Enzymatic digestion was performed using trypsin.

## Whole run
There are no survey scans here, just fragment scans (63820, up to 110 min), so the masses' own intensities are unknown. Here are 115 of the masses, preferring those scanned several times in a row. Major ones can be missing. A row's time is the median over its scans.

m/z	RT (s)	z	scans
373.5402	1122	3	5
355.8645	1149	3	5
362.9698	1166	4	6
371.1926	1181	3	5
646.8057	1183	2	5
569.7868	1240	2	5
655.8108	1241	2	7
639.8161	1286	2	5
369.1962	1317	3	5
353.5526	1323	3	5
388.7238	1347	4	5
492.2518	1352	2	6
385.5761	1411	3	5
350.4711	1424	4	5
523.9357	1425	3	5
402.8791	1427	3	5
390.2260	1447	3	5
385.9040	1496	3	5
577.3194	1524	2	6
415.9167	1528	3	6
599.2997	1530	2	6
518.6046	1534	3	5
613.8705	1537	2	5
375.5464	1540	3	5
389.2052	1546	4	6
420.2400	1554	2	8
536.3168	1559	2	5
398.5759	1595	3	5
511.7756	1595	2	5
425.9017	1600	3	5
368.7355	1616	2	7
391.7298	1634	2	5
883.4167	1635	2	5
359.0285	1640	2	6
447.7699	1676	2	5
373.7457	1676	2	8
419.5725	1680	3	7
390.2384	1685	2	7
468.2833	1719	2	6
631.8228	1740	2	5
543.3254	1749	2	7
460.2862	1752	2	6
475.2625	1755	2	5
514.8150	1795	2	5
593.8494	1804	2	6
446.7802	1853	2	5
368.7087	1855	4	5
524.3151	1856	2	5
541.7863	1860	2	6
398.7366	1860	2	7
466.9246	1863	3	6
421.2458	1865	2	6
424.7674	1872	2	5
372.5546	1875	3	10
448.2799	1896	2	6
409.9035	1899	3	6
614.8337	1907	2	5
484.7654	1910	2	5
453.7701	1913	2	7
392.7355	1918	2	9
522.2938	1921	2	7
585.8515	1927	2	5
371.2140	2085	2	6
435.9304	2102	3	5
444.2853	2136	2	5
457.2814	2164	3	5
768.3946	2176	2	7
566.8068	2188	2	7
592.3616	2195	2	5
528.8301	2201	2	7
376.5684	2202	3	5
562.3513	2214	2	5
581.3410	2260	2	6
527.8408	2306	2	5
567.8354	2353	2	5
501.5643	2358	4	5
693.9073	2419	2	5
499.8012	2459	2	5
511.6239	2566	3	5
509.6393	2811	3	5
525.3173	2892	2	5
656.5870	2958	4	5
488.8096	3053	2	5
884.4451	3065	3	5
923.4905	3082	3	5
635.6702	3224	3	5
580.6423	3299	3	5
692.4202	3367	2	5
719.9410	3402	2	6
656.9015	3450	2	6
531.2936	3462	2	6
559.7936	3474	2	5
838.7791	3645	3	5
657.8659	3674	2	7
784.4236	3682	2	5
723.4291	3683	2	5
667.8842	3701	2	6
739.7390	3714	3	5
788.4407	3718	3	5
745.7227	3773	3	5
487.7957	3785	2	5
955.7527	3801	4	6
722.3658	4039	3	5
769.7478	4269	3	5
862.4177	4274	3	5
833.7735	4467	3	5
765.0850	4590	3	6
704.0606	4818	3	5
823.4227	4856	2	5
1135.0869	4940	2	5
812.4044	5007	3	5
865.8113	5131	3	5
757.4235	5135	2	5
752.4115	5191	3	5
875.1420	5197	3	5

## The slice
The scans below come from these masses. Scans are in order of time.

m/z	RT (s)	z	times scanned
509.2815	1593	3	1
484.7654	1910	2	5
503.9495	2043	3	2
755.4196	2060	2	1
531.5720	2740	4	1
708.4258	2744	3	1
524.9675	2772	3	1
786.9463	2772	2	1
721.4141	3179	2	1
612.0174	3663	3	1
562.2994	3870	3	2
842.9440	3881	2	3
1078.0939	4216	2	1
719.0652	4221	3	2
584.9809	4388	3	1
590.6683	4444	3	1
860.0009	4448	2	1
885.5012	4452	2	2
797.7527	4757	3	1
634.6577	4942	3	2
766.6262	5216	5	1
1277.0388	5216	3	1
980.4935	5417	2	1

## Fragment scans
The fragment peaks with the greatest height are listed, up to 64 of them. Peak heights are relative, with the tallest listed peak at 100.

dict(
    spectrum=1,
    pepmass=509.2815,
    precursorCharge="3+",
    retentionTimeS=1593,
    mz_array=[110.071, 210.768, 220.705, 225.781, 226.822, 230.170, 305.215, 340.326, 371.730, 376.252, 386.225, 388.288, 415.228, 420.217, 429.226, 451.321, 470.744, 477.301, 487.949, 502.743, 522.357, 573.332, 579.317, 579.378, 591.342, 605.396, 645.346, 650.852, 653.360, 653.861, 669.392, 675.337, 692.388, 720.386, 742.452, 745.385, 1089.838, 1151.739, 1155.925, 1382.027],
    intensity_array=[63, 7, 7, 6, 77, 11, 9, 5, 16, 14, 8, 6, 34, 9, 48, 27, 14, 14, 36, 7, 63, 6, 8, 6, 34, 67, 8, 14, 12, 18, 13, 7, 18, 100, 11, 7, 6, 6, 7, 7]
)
Fragment matches: y1 +K(tmtpro) at 451.321 | y2 +A at 522.357 | y3 +M(ox) at 669.392 | b1 +(tmtpro)-A at 376.252 | b2 +T at 477.301 | b3 +N at 591.342 | b4 +E at 720.386 | b5^2 +H at 429.226 | b6^2 +M(ox) at 502.743 | y3-CH4SO at 605.396 | y4-CH4SO at 742.452 | b3-H2O at 573.332 | b5-H2O^2 at 420.217 | a4 at 692.388 | precursor-CH4SO^3 at 487.949 | imm. H at 110.071 | intact tag at 305.215
Candidates:
  (tmtpro)-ATNEHM(ox)AK(tmtpro) [0.99]

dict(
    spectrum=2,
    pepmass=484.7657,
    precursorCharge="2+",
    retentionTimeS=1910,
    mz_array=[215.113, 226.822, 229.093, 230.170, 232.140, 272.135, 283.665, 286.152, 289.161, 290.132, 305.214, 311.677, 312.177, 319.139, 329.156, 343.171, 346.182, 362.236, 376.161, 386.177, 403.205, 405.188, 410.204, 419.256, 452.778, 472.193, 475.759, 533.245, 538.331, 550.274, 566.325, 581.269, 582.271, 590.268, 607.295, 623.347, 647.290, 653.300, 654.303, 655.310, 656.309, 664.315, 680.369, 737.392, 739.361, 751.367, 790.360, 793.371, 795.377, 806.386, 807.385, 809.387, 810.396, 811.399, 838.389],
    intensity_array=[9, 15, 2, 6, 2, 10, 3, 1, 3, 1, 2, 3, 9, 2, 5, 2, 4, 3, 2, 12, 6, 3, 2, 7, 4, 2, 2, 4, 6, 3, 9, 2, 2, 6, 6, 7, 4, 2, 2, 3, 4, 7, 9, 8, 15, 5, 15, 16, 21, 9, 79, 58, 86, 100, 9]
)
Fragment matches: y2 +GR at 232.140 | y3 +G at 289.161 | y4 +G at 346.182 | y5 +G at 403.205 | y6 +F at 550.274 | y7 +G at 607.295 | b1 +(tmtpro)-G at 362.236 | b2 +G at 419.256 | b3 +F at 566.325 | b4 +G at 623.347 | b5 +G at 680.369 | b6 +G at 737.392 | y2-NH3 at 215.113 | y3-NH3 at 272.135 | y4-NH3 at 329.156 | y5-NH3 at 386.177 | y6-NH3 at 533.245 | y7-NH3 at 590.268 | a3 at 538.331 | precursor-H2O^2 at 475.759 | intact tag at 305.214
Candidates:
  (tmtpro)-GGFGGGGR [0.95]

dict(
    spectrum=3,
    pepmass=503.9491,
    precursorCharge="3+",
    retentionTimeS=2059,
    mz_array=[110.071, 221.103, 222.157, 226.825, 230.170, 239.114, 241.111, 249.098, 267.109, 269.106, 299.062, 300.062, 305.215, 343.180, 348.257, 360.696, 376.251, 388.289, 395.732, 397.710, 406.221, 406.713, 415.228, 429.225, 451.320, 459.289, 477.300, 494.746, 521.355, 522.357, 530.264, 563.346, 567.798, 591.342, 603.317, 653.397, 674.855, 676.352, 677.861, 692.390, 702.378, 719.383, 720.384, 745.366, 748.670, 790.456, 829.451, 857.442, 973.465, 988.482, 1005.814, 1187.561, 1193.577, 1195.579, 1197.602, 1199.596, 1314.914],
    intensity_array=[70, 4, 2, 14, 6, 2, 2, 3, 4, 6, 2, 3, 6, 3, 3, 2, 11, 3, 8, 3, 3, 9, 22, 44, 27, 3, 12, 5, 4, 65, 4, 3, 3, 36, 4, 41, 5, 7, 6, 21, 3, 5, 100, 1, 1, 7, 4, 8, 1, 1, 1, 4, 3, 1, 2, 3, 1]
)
Compared with scan 1, this peptide measures about 16.00 Da lighter. The peaks in common include scan 1's b1, b2, b3, b4, b5^2, y1 and y2. Moved by the same mass, divided by the ion's charge: scan 1's b6^2 to 494.746, y3 to 653.397.
Fragment matches: y1 +K(tmtpro) at 451.320 | y2 +A at 522.357 | y3 +M at 653.397 | y4 +H at 790.456 | y4^2 at 395.732 | y7^2 +TNE at 567.798 | b1 +(tmtpro)-A at 376.251 | b2 +T at 477.300 | b3 +N at 591.342 | b4 +E at 720.384 | b5 +H at 857.442 | b5^2 at 429.225 | b6 +M at 988.482 | b6^2 at 494.746 | b7^2 +A at 530.264 | b2-H2O at 459.289 | b4-H2O at 702.378 | a1 at 348.257 | a3 at 563.346 | a4 at 692.390 | a5 at 829.451 | EH-CO internal at 239.114 | HM-CO internal at 241.111 | EH-H2O internal at 249.098 | EH internal at 267.109 | HM internal at 269.106 | imm. H at 110.071 | intact tag at 305.215
Candidates:
  (tmtpro)-ATNEHMAK(tmtpro) [0.99]

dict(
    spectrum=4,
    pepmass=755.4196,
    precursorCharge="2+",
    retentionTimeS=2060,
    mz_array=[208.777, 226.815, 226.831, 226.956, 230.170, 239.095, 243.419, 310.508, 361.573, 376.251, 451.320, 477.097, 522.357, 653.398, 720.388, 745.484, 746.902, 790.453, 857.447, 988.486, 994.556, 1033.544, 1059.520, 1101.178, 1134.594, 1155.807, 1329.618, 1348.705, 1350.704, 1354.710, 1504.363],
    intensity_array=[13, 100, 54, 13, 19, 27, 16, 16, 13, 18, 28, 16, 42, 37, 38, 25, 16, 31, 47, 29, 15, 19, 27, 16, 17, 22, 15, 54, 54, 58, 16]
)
Same neutral mass as scan 3, at another charge and at about the same time. Recurring here: that scan's b1, b4, b5, b6, y1, y2, y3 and y4.
Fragment matches: y1 +K(tmtpro) at 451.320 | y2 +A at 522.357 | y3 +M at 653.398 | y4 +H at 790.453 | y6 +NE at 1033.544 | y7 +T at 1134.594 | b1 +(tmtpro)-A at 376.251 | b4 +TNE at 720.388 | b5 +H at 857.447 | b6 +M at 988.486 | b7 +A at 1059.520 | precursor-NH3^2 at 746.902
Candidates:
  (tmtpro)-ATNEHMAK(tmtpro) [0.99]

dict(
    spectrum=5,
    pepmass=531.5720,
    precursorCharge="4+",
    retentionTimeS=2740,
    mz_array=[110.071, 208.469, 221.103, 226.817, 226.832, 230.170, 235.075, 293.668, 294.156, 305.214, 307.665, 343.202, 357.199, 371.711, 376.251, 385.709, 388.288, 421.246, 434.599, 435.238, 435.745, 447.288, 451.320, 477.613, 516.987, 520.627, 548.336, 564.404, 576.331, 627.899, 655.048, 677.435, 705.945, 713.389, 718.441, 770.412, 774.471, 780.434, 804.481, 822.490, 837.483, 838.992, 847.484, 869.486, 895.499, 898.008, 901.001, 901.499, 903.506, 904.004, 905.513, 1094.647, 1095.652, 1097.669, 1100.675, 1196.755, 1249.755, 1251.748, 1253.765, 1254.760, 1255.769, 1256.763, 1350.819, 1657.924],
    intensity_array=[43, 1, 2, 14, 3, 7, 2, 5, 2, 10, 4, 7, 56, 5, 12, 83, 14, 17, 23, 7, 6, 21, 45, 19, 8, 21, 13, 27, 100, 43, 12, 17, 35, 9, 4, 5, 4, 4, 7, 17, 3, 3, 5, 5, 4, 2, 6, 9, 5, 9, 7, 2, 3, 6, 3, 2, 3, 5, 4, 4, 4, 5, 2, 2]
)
Fragment matches: y1 +K(tmtpro) at 451.320 | y2 +I at 564.404 | y4 +EE at 822.490 | y5^2 +K(tmtpro) at 627.899 | y6^2 +V at 677.435 | y7^2 +G at 705.945 | y8^2 +H at 774.471 | y9^2 +E at 838.992 | b1 +(tmtpro)-A at 376.251 | b2 +A at 447.288 | b3 +E at 576.331 | b4 +H at 713.389 | b4^2 at 357.199 | b5 +G at 770.412 | b5^2 at 385.709 | b6 +V at 869.486 | b7^3 +K(tmtpro) at 434.599 | b8^3 +E at 477.613 | b9^2 +E at 780.434 | b9^3 at 520.627 | y4-H2O at 804.481 | a3 at 548.336 | HGV internal at 294.156 | GVK(tmtpro)E internal at 718.441 | imm. H at 110.071 | intact tag at 305.214
Candidates:
  (tmtpro)-AAEHGVK(tmtpro)EEIK(tmtpro) [0.99]

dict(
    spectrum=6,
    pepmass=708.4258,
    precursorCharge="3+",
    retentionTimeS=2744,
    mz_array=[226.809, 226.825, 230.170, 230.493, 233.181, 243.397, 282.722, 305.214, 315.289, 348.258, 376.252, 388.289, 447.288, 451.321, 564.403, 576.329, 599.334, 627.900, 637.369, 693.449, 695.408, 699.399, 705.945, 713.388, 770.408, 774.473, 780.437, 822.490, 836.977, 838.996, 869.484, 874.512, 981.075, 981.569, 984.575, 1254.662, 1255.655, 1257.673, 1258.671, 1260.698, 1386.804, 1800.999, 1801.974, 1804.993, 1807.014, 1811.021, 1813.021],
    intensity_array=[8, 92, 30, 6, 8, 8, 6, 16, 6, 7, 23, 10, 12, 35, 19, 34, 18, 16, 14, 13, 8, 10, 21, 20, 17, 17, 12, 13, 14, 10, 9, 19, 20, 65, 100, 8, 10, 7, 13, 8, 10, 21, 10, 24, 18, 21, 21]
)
The same neutral mass as scan 5, in a different charge state and at about the same time. The peaks in common include scan 5's b9^2, y1, y2, y4, y5^2, y7^2, y8^2 and y9^2.
Fragment matches: y1 +K(tmtpro) at 451.321 | y2 +I at 564.403 | y3 +E at 693.449 | y4 +E at 822.490 | y5^2 +K(tmtpro) at 627.900 | y7^2 +GV at 705.945 | y8^2 +H at 774.473 | y9^2 +E at 838.996 | y10^2 +A at 874.512 | b1 +(tmtpro)-A at 376.252 | b2 +A at 447.288 | b3 +E at 576.329 | b4 +H at 713.388 | b5 +G at 770.408 | b6 +V at 869.484 | b9^2 +K(tmtpro)EE at 780.437 | b10^2 +I at 836.977 | a1 at 348.258 | intact tag at 305.214
Candidates:
  (tmtpro)-AAEHGVK(tmtpro)EEIK(tmtpro) [0.99]

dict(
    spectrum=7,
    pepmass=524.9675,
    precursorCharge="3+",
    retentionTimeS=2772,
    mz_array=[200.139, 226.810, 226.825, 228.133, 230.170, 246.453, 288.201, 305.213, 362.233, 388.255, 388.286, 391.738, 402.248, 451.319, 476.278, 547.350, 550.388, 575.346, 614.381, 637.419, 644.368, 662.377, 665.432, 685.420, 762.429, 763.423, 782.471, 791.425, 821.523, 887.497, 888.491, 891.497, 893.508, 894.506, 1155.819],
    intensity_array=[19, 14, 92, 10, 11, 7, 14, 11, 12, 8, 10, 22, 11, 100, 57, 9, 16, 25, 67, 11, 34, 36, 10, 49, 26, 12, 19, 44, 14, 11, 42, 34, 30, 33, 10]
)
Fragment matches: y1 +K(tmtpro) at 451.319 | y2 +Y at 614.381 | y3 +A at 685.420 | y4 +P at 782.471 | y4^2 at 391.738 | b1 +(tmtpro)-G at 362.233 | b3 +GG at 476.278 | b4 +V at 575.346 | b5 +S at 662.377 | b6 +E at 791.425 | y5-H2O at 893.508 | b5-H2O at 644.368 | a4 at 547.350 | a6 at 763.423 | intact tag at 305.213 | y5-H2O iso1 at 894.506
Candidates:
  (tmtpro)-GGGVSEPAYK(tmtpro) [0.99]

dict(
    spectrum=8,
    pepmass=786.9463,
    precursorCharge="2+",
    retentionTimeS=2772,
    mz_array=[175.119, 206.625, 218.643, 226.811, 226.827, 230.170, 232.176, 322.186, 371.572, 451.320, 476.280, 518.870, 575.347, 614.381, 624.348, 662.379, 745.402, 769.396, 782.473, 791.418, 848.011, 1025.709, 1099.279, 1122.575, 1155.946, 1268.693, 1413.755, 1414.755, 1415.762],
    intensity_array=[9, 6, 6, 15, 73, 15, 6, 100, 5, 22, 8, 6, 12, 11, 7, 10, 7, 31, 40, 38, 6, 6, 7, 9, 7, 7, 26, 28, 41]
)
Same neutral mass as scan 7, at another charge and at about the same time. Recurring here: that scan's b3, b4, b5, b6, y1, y2 and y4.
Fragment matches: y1 +K(tmtpro) at 451.320 | y2 +Y at 614.381 | y4 +PA at 782.473 | b3 +(tmtpro)-GGG at 476.280 | b4 +V at 575.347 | b5 +S at 662.379 | b6 +E at 791.418 | b9 +PAY at 1122.575
Candidates:
  (tmtpro)-GGGVSEPAYK(tmtpro) [0.99]

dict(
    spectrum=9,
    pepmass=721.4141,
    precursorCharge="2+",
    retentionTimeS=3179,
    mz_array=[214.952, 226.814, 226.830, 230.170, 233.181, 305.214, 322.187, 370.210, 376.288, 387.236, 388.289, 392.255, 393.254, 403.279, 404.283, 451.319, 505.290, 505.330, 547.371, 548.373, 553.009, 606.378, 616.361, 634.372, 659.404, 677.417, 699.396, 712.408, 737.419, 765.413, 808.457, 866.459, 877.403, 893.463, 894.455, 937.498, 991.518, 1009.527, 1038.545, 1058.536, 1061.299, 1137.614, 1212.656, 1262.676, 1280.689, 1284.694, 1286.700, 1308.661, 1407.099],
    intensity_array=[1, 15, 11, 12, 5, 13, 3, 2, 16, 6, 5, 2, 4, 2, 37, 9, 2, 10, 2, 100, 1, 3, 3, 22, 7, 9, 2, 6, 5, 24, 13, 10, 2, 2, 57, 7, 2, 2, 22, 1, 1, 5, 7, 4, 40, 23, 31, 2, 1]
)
Fragment matches: y1 +K(tmtpro) at 451.319 | y2 +P at 548.373 | y3 +E at 677.417 | y4 +M at 808.457 | y5 +E at 937.498 | y6 +T at 1038.545 | b1 +(tmtpro)-V at 404.283 | b2 +T at 505.330 | b3 +E at 634.372 | b4 +M at 765.413 | b5 +E at 894.455 | b6 +P at 991.518 | y3-H2O at 659.404 | b3-H2O at 616.361 | a1 at 376.288 | a3 at 606.378 | a4 at 737.419 | a5 at 866.459 | precursor-H2O^2 at 712.408 | intact tag at 305.214
Candidates:
  (tmtpro)-VTEMEPK(tmtpro) [0.99]

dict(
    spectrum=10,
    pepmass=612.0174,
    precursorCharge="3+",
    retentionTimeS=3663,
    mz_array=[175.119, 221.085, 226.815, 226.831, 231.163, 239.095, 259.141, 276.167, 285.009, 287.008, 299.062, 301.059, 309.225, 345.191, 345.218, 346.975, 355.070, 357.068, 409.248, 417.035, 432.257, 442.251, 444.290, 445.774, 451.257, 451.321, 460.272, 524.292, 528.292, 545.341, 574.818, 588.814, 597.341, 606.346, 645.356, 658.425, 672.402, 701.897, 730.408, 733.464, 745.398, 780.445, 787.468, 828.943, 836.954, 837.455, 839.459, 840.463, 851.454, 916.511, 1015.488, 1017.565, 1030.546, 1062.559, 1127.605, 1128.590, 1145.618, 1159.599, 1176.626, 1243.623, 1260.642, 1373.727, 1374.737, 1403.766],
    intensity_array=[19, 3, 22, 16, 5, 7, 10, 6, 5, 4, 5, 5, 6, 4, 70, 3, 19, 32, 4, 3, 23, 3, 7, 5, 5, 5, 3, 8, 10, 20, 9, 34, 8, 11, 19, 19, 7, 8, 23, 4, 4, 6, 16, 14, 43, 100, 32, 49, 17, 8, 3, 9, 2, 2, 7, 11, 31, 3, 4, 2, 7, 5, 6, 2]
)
Fragment matches: y1 +R at 175.119 | y2 +T at 276.167 | y4 +GV at 432.257 | y5 +L at 545.341 | y6 +I at 658.425 | y7 +E at 787.468 | y8 +E at 916.511 | y9 +T at 1017.565 | y10 +Q at 1145.618 | y11 +D at 1260.642 | y12 +I at 1373.727 | b1^2 +(tmtpro)-R at 231.163 | b3^2 +ID at 345.218 | b4^2 +Q at 409.248 | b6^2 +TE at 524.292 | b7 +E at 1176.626 | b7^2 at 588.814 | b8^2 +I at 645.356 | b9^2 +L at 701.897 | b10^2 +G at 730.408 | y2-NH3 at 259.141 | y10-H2O at 1127.605 | y10-NH3 at 1128.590 | y11-NH3 at 1243.623 | b3-NH3 at 672.402 | b5-NH3^2 at 451.257 | b6-NH3 at 1030.546 | b7-NH3 at 1159.599 | precursor-NH3^3 at 606.346 | y12 iso1 at 1374.737
Candidates:
  (tmtpro)-RIDQTEEILGVTR [0.99]

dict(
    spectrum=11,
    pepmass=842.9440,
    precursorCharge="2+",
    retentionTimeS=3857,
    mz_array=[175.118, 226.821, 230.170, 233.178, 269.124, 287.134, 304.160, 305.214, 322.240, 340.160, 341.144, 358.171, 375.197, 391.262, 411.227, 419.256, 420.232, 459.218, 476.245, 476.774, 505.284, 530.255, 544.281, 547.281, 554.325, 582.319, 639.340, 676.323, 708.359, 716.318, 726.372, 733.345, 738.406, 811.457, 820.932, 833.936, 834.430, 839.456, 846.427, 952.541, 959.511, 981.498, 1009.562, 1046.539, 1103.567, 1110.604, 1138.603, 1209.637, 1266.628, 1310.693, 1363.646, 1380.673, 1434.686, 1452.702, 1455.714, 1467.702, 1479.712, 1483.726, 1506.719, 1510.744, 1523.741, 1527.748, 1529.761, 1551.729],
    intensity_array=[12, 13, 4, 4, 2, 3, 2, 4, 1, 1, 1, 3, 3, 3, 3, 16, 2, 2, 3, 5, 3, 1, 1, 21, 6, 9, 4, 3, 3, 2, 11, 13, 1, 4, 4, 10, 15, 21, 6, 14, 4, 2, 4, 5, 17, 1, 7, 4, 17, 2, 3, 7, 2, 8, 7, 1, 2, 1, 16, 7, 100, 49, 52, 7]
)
Fragment matches: y1 +R at 175.118 | y2 +E at 304.160 | y3 +A at 375.197 | y4 +T at 476.245 | y5 +A at 547.281 | y6 +E at 676.323 | y7 +G at 733.345 | y8 +I at 846.427 | y9 +L at 959.511 | y10 +S at 1046.539 | y11 +G at 1103.567 | y12 +Y at 1266.628 | b1 +(tmtpro)-N at 419.256 | b2 +Y at 582.319 | b3 +G at 639.340 | b4 +S at 726.372 | b5 +L at 839.456 | b6 +I at 952.541 | b7 +G at 1009.562 | b8 +E at 1138.603 | b9 +A at 1209.637 | b10 +T at 1310.693 | y2-NH3 at 287.134 | y3-NH3 at 358.171 | y4-NH3 at 459.218 | y5-NH3 at 530.255 | y7-NH3 at 716.318 | b4-H2O at 708.359 | a1 at 391.262 | a2 at 554.325 | a5 at 811.457 | a8 at 1110.604 | precursor-H2O^2 at 833.936 | precursor-NH3^2 at 834.430 | intact tag at 305.214
Candidates:
  (tmtpro)-NYGSLIGEATAER [0.99]

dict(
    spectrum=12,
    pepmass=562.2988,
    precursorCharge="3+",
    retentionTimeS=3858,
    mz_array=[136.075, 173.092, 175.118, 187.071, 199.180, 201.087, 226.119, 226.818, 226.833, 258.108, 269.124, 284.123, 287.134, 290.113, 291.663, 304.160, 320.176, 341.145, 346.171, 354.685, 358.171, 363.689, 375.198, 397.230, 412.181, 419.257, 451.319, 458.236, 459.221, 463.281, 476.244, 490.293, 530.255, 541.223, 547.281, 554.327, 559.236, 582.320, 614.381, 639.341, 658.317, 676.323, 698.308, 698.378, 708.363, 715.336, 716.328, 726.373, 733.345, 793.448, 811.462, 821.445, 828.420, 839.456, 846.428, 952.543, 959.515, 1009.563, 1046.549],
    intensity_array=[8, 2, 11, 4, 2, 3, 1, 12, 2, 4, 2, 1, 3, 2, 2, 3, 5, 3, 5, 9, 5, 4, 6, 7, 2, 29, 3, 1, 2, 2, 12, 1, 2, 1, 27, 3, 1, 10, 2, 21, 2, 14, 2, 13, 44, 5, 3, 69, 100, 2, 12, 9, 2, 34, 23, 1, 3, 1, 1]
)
The same neutral mass as scan 11, in a different charge state and at about the same time. Recurring here: that scan's y3, y4, y5, y6, y7, y8, y9 and y10.
Fragment matches: y1 +R at 175.118 | y2 +E at 304.160 | y3 +A at 375.198 | y4 +T at 476.244 | y5 +A at 547.281 | y6 +E at 676.323 | y7 +G at 733.345 | y8 +I at 846.428 | y9 +L at 959.515 | y10 +S at 1046.549 | b1 +(tmtpro)-N at 419.257 | b2 +Y at 582.320 | b3 +G at 639.341 | b4 +S at 726.373 | b5 +L at 839.456 | b6 +I at 952.543 | b7 +G at 1009.563 | y2-NH3 at 287.134 | y3-NH3 at 358.171 | y4-H2O at 458.236 | y4-NH3 at 459.221 | y5-NH3 at 530.255 | y6-H2O at 658.317 | y7-H2O at 715.336 | y8-H2O at 828.420 | b4-H2O at 708.363 | b5-H2O at 821.445 | a2 at 554.327 | a4 at 698.378 | a5 at 811.462 | AT internal at 173.092 | GE internal at 187.071 | EA internal at 201.087 | GEA internal at 258.108 | imm. Y at 136.075
Candidates:
  (tmtpro)-NYGSLIGEATAER [0.99]

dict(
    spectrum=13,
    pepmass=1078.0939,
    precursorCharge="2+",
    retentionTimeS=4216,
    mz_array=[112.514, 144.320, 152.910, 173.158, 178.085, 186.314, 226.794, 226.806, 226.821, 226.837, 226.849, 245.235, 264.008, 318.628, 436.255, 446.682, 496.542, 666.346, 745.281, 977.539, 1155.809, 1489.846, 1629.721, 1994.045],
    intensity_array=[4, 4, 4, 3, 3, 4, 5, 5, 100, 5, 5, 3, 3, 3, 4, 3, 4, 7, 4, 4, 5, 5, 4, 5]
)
Fragment matches: y11 at 1489.846 | b1 +(tmtpro)-M at 436.255 | b3 +TE at 666.346 | b6 +PLT at 977.539
Candidates:
  (tmtpro)-MTEPLTETPELSAK(tmtpro) [0.60]
  another sequence or form [0.40]

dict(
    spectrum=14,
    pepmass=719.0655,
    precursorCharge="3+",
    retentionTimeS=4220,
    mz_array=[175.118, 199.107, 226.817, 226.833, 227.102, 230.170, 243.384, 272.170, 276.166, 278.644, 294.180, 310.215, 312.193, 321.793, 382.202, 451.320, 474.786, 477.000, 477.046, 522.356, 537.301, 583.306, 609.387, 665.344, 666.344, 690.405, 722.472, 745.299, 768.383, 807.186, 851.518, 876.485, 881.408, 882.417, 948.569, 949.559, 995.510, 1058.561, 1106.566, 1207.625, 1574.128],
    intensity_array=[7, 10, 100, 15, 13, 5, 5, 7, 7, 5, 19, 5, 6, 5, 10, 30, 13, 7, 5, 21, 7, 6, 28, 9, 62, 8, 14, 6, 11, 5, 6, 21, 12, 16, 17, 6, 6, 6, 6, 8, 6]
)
Fragment matches: y1 +K(tmtpro) at 451.320 | y2 +A at 522.356 | y3 +S at 609.387 | y4 +L at 722.472 | y5 +E at 851.518 | y6 +P at 948.569 | y6^2 at 474.786 | b2 +(tmtpro)-MT at 537.301 | b3 +E at 666.344 | b5 +PL at 876.485 | b7 +TE at 1106.566 | b8 +T at 1207.625 | TP internal at 199.107 | EP internal at 227.102 | PLT-H2O internal at 294.180 | PLT internal at 312.193
Candidates:
  (tmtpro)-MTEPLTETPELSAK(tmtpro) [0.99]

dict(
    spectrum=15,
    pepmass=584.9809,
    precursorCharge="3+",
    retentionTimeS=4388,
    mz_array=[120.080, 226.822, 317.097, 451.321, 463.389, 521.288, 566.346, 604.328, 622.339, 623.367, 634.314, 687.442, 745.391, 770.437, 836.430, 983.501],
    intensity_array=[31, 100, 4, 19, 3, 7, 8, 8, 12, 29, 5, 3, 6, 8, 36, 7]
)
Fragment matches: y1 +K(tmtpro) at 451.321 | y2 +D at 566.346 | y3 +G at 623.367 | y4 +F at 770.437 | b2 +(tmtpro)-SE at 521.288 | b3 +T at 622.339 | b5 +VD at 836.430 | b6 +F at 983.501 | b3-H2O at 604.328 | imm. F at 120.080
Candidates:
  (tmtpro)-SETVDFFGDK(tmtpro) [0.99]

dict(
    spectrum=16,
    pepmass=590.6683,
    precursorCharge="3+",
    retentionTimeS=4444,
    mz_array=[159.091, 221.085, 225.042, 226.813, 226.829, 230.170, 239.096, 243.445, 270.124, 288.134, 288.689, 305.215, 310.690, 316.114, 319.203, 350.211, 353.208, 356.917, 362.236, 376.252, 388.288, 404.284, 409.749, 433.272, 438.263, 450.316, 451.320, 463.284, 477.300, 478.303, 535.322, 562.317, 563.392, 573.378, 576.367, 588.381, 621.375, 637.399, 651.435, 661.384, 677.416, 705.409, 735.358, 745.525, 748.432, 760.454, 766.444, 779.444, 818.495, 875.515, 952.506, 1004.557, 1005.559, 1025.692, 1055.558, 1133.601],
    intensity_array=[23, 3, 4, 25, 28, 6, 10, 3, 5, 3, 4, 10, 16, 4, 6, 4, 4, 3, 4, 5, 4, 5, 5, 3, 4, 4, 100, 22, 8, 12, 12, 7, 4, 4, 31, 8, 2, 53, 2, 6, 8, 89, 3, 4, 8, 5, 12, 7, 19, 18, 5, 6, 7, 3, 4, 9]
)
Fragment matches: y1 +K(tmtpro) at 451.320 | y2 +W at 637.399 | y2^2 at 319.203 | y3 +E at 766.444 | y5 +GE at 952.506 | b1 +(tmtpro)-G at 362.236 | b2 +T at 463.284 | b3 +L at 576.367 | b4 +E at 705.409 | b5 +L at 818.495 | b6 +G at 875.515 | b7 +E at 1004.557 | b8 +E at 1133.601 | y2-NH3^2 at 310.690 | y3-H2O at 748.432 | a4 at 677.416 | GEE internal at 316.114 | imm. W at 159.091 | intact tag at 305.215 | b7 iso1 at 1005.559
Candidates:
  (tmtpro)-GTLELGEEWK(tmtpro) [0.99]

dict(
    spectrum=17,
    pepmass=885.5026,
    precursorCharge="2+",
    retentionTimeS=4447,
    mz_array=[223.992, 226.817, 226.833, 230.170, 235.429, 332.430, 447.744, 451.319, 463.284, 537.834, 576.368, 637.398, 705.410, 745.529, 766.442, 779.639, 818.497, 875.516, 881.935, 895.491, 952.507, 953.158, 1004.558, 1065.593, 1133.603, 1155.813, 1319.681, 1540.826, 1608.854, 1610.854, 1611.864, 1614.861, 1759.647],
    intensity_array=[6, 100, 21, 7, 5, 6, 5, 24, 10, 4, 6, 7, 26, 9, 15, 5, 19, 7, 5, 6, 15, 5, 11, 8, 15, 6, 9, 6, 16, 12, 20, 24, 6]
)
The same neutral mass as scan 16, at another charge and at about the same time. Recurring here: that scan's b5, b6, b7, b8, y1, y2, y3 and y5.
Fragment matches: y1 +K(tmtpro) at 451.319 | y2 +W at 637.398 | y3 +E at 766.442 | y4 +E at 895.491 | y5 +G at 952.507 | y6 +L at 1065.593 | b2 +(tmtpro)-GT at 463.284 | b3 +L at 576.368 | b4 +E at 705.410 | b5 +L at 818.497 | b6 +G at 875.516 | b7 +E at 1004.558 | b8 +E at 1133.603 | b9 +W at 1319.681
Candidates:
  (tmtpro)-GTLELGEEWK(tmtpro) [0.99]

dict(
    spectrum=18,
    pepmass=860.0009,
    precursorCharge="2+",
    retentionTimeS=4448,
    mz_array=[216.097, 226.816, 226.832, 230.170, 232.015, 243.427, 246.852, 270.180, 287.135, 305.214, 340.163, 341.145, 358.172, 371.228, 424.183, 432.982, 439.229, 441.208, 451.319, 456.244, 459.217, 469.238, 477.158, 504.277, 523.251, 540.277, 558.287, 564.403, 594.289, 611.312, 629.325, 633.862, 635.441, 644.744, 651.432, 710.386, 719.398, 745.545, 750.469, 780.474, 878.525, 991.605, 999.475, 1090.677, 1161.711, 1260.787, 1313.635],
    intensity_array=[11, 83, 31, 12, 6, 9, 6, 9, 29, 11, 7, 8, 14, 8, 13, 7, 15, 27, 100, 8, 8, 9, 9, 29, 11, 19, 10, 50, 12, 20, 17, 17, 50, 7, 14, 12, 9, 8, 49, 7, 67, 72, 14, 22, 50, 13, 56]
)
Fragment matches: y1 +K(tmtpro) at 451.319 | y2 +L at 564.403 | y3 +A at 635.441 | y4 +D at 750.469 | y5 +Q at 878.525 | y6 +I at 991.605 | y7 +V at 1090.677 | y8 +A at 1161.711 | y9 +V at 1260.787 | b2 +TN at 216.097 | b3 +A at 287.135 | b4 +A at 358.172 | b5 +T at 459.217 | b6 +V at 558.287 | b7 +A at 629.325 | b4-H2O at 340.163 | b4-NH3 at 341.145 | b5-H2O at 441.208 | b6-H2O at 540.277 | b7-H2O at 611.312 | b8-H2O at 710.386 | VAV internal at 270.180 | TVAV internal at 371.228 | VIQD internal at 456.244 | intact tag at 305.214
Candidates:
  TNAATVAVIQDALK(tmtpro) [0.99]

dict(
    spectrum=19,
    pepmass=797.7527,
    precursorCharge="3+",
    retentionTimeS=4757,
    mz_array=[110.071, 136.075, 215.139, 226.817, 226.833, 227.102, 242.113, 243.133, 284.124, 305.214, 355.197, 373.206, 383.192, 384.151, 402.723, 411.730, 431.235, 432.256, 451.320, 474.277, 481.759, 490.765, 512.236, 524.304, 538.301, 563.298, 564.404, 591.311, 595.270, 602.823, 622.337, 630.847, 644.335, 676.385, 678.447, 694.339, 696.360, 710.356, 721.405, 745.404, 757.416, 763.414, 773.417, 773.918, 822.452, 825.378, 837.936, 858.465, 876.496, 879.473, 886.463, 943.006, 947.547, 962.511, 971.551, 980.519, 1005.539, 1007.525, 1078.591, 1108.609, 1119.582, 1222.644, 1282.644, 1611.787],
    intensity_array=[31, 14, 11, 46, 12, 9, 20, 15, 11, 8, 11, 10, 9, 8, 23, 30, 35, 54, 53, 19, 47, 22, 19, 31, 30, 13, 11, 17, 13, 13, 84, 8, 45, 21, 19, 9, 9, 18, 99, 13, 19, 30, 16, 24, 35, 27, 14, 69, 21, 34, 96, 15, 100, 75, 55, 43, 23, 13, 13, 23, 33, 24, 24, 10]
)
Fragment matches: y4 at 432.256 | y6 +PD at 644.335 | y7 +L at 757.416 | y8 +T at 858.465 | y9 +L at 971.551 | y10 +H at 1108.609 | b2 +(tmtpro)-EE at 563.298 | b3 +I at 676.385 | b4 +S at 763.414 | b5 +L at 876.496 | b6 +E at 1005.539 | b7 +N at 1119.582 | b8 +Y at 1282.644 | b9^2 +H at 710.356 | b4-H2O at 745.404 | LPDG internal at 383.192 | imm. H at 110.071 | imm. Y at 136.075 | intact tag at 305.214
Candidates:
  (tmtpro)-EEISLENYHLTLPDGSLR via the M+1 peak [0.99]

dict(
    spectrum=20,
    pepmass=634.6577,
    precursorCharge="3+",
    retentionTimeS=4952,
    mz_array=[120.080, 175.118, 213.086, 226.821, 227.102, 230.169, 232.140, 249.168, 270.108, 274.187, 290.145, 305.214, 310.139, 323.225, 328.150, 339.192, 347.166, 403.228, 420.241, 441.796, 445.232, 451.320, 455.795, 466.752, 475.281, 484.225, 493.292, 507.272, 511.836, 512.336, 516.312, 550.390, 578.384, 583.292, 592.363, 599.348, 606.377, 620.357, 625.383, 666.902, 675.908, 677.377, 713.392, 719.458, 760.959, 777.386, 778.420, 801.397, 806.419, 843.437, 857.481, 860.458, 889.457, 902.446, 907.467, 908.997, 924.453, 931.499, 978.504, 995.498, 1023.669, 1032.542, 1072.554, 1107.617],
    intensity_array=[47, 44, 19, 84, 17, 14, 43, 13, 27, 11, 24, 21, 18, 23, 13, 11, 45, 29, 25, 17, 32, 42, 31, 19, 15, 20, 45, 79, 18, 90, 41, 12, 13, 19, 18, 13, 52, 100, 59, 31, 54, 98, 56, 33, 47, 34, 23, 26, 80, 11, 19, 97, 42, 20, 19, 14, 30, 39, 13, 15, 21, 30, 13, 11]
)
Fragment matches: y1 +R at 175.118 | y2 +D at 290.145 | y3 +L at 403.228 | y4 +L at 516.312 | y6 +NM(ox) at 777.386 | y7 +F at 924.453 | y8 +A at 995.498 | b1 +(tmtpro)-D at 420.241 | b2 +S at 507.272 | b3 +L at 620.357 | b4 +G at 677.377 | b5 +E at 806.419 | b6 +T at 907.467 | b7 +A at 978.504 | y5-CH4SO at 599.348 | y6-CH4SO at 713.392 | y7-CH4SO at 860.458 | y8-CH4SO at 931.499 | y9-CH4SO at 1032.542 | b6-H2O at 889.457 | a3 at 592.363 | a5 at 778.420 | imm. F at 120.080 | intact tag at 305.214
Candidates:
  (tmtpro)-DSLGETAFNM(ox)LLDR [0.99]

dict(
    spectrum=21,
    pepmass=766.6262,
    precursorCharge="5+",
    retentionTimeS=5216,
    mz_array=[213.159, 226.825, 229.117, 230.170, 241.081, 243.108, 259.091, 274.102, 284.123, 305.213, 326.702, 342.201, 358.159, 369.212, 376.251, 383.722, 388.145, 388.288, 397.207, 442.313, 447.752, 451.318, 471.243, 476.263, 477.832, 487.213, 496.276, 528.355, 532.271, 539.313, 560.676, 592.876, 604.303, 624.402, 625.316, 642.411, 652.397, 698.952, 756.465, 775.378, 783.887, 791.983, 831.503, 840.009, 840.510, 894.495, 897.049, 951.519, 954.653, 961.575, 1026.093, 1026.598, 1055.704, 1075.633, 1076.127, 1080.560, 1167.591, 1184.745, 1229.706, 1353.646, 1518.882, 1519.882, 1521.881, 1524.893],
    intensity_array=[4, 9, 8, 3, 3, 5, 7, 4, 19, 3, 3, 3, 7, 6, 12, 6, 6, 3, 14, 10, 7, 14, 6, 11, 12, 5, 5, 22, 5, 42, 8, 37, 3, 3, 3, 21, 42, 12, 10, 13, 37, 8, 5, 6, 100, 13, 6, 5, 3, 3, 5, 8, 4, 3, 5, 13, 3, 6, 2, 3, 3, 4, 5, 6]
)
Fragment matches: y1 +K(tmtpro) at 451.318 | y2^2 +K(tmtpro) at 442.313 | y3 +A at 954.653 | y3^2 at 477.832 | y4 +T at 1055.704 | y4^2 at 528.355 | y5 +E at 1184.745 | y5^2 at 592.876 | y6^2 +V at 642.411 | y7^2 +L at 698.952 | y8^2 +D at 756.465 | y9^2 +A at 791.983 | y10^2 +P at 840.510 | y10^3 at 560.676 | y11^2 +I at 897.049 | y12^2 +E at 961.575 | y13^2 +E at 1026.093 | y14^2 +V at 1075.633 | b1 +(tmtpro)-A at 376.251 | b2 +Y at 539.313 | b3 +I at 652.397 | b5 +NQ at 894.495 | b6 +G at 951.519 | b7 +E at 1080.560 | b8 +S at 1167.591 | b10 +GE at 1353.646 | y10-H2O^2 at 831.503 | a3 at 624.402 | VL internal at 213.159 | VE internal at 229.117 | EE-H2O internal at 241.081 | NQ internal at 243.108 | EE internal at 259.091 | GES internal at 274.102 | PAD internal at 284.123 | LVE internal at 342.201 | VEE internal at 358.159 | SGEN internal at 388.145 | IPAD internal at 397.207 | LVEE internal at 471.243 | PADLV internal at 496.276 | PADLVE internal at 625.316 | intact tag at 305.213 | y13^2 iso1 at 1026.598 | y14^2 iso1 at 1076.127
Candidates:
  (tmtpro)-AYINQGESGENVLVEEIPADLVETAK(tmtpro)K(tmtpro) [0.99]

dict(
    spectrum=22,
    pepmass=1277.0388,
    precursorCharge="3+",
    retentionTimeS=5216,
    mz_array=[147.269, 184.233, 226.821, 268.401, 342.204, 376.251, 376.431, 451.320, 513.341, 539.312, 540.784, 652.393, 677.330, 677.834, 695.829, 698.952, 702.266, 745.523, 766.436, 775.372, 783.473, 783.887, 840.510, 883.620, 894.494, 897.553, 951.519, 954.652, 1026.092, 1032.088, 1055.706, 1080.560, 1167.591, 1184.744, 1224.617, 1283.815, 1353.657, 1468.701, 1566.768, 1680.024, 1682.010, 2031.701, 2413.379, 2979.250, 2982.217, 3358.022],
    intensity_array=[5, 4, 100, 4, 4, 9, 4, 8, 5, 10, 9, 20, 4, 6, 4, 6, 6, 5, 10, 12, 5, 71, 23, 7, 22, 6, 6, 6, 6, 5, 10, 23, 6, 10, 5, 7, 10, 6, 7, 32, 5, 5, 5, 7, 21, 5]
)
Same neutral mass as scan 21, in a different charge state and at about the same time. Recurring here: that scan's b10, y1, y3, y4, y5, y7^2, y10^2 and y13^2.
Fragment matches: y1 +K(tmtpro) at 451.320 | y2 +K(tmtpro) at 883.620 | y3 +A at 954.652 | y4 +T at 1055.706 | y5 +E at 1184.744 | y6 +V at 1283.815 | y7^2 +L at 698.952 | y10 +PAD at 1680.024 | y10^2 at 840.510 | y13^2 +EEI at 1026.092 | b1 +(tmtpro)-A at 376.251 | b2 +Y at 539.312 | b3 +I at 652.393 | b4 +N at 766.436 | b5 +Q at 894.494 | b6 +G at 951.519 | b7 +E at 1080.560 | b8 +S at 1167.591 | b9 +G at 1224.617 | b10 +E at 1353.657 | b12 +NV at 1566.768 | y9-NH3^2 at 783.473 | LVE internal at 342.204
Candidates:
  (tmtpro)-AYINQGESGENVLVEEIPADLVETAK(tmtpro)K(tmtpro) [0.99]

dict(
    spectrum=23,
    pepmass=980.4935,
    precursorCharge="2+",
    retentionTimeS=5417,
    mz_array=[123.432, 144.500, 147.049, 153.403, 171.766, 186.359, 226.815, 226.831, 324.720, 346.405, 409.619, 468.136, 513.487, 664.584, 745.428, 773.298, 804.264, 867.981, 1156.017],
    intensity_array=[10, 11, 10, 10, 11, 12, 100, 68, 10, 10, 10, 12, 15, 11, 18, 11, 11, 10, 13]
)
Fragment matches: nothing assigned
Candidates: none found

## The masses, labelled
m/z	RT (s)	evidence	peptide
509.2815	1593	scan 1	(tmtpro)-ATNEHM(ox)AK(tmtpro)
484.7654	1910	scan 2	(tmtpro)-GGFGGGGR
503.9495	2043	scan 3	(tmtpro)-ATNEHMAK(tmtpro)
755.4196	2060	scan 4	(tmtpro)-ATNEHMAK(tmtpro)
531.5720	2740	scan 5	(tmtpro)-AAEHGVK(tmtpro)EEIK(tmtpro)
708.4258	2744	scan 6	(tmtpro)-AAEHGVK(tmtpro)EEIK(tmtpro)
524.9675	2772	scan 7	(tmtpro)-GGGVSEPAYK(tmtpro)
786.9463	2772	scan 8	(tmtpro)-GGGVSEPAYK(tmtpro)
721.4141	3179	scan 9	(tmtpro)-VTEMEPK(tmtpro)
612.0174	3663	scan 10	(tmtpro)-RIDQTEEILGVTR
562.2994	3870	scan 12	(tmtpro)-NYGSLIGEATAER
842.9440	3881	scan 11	(tmtpro)-NYGSLIGEATAER
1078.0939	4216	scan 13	(tmtpro)-MTEPLTETPELSAK(tmtpro) (uncertain)
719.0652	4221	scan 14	(tmtpro)-MTEPLTETPELSAK(tmtpro)
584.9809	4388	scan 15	(tmtpro)-SETVDFFGDK(tmtpro)
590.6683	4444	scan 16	(tmtpro)-GTLELGEEWK(tmtpro)
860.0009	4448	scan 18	TNAATVAVIQDALK(tmtpro)
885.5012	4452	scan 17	(tmtpro)-GTLELGEEWK(tmtpro)
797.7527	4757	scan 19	(tmtpro)-EEISLENYHLTLPDGSLR via the M+1 peak
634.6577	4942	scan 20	(tmtpro)-DSLGETAFNM(ox)LLDR
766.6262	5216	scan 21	(tmtpro)-AYINQGESGENVLVEEIPADLVETAK(tmtpro)K(tmtpro)
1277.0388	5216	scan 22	(tmtpro)-AYINQGESGENVLVEEIPADLVETAK(tmtpro)K(tmtpro)
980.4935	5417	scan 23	unassigned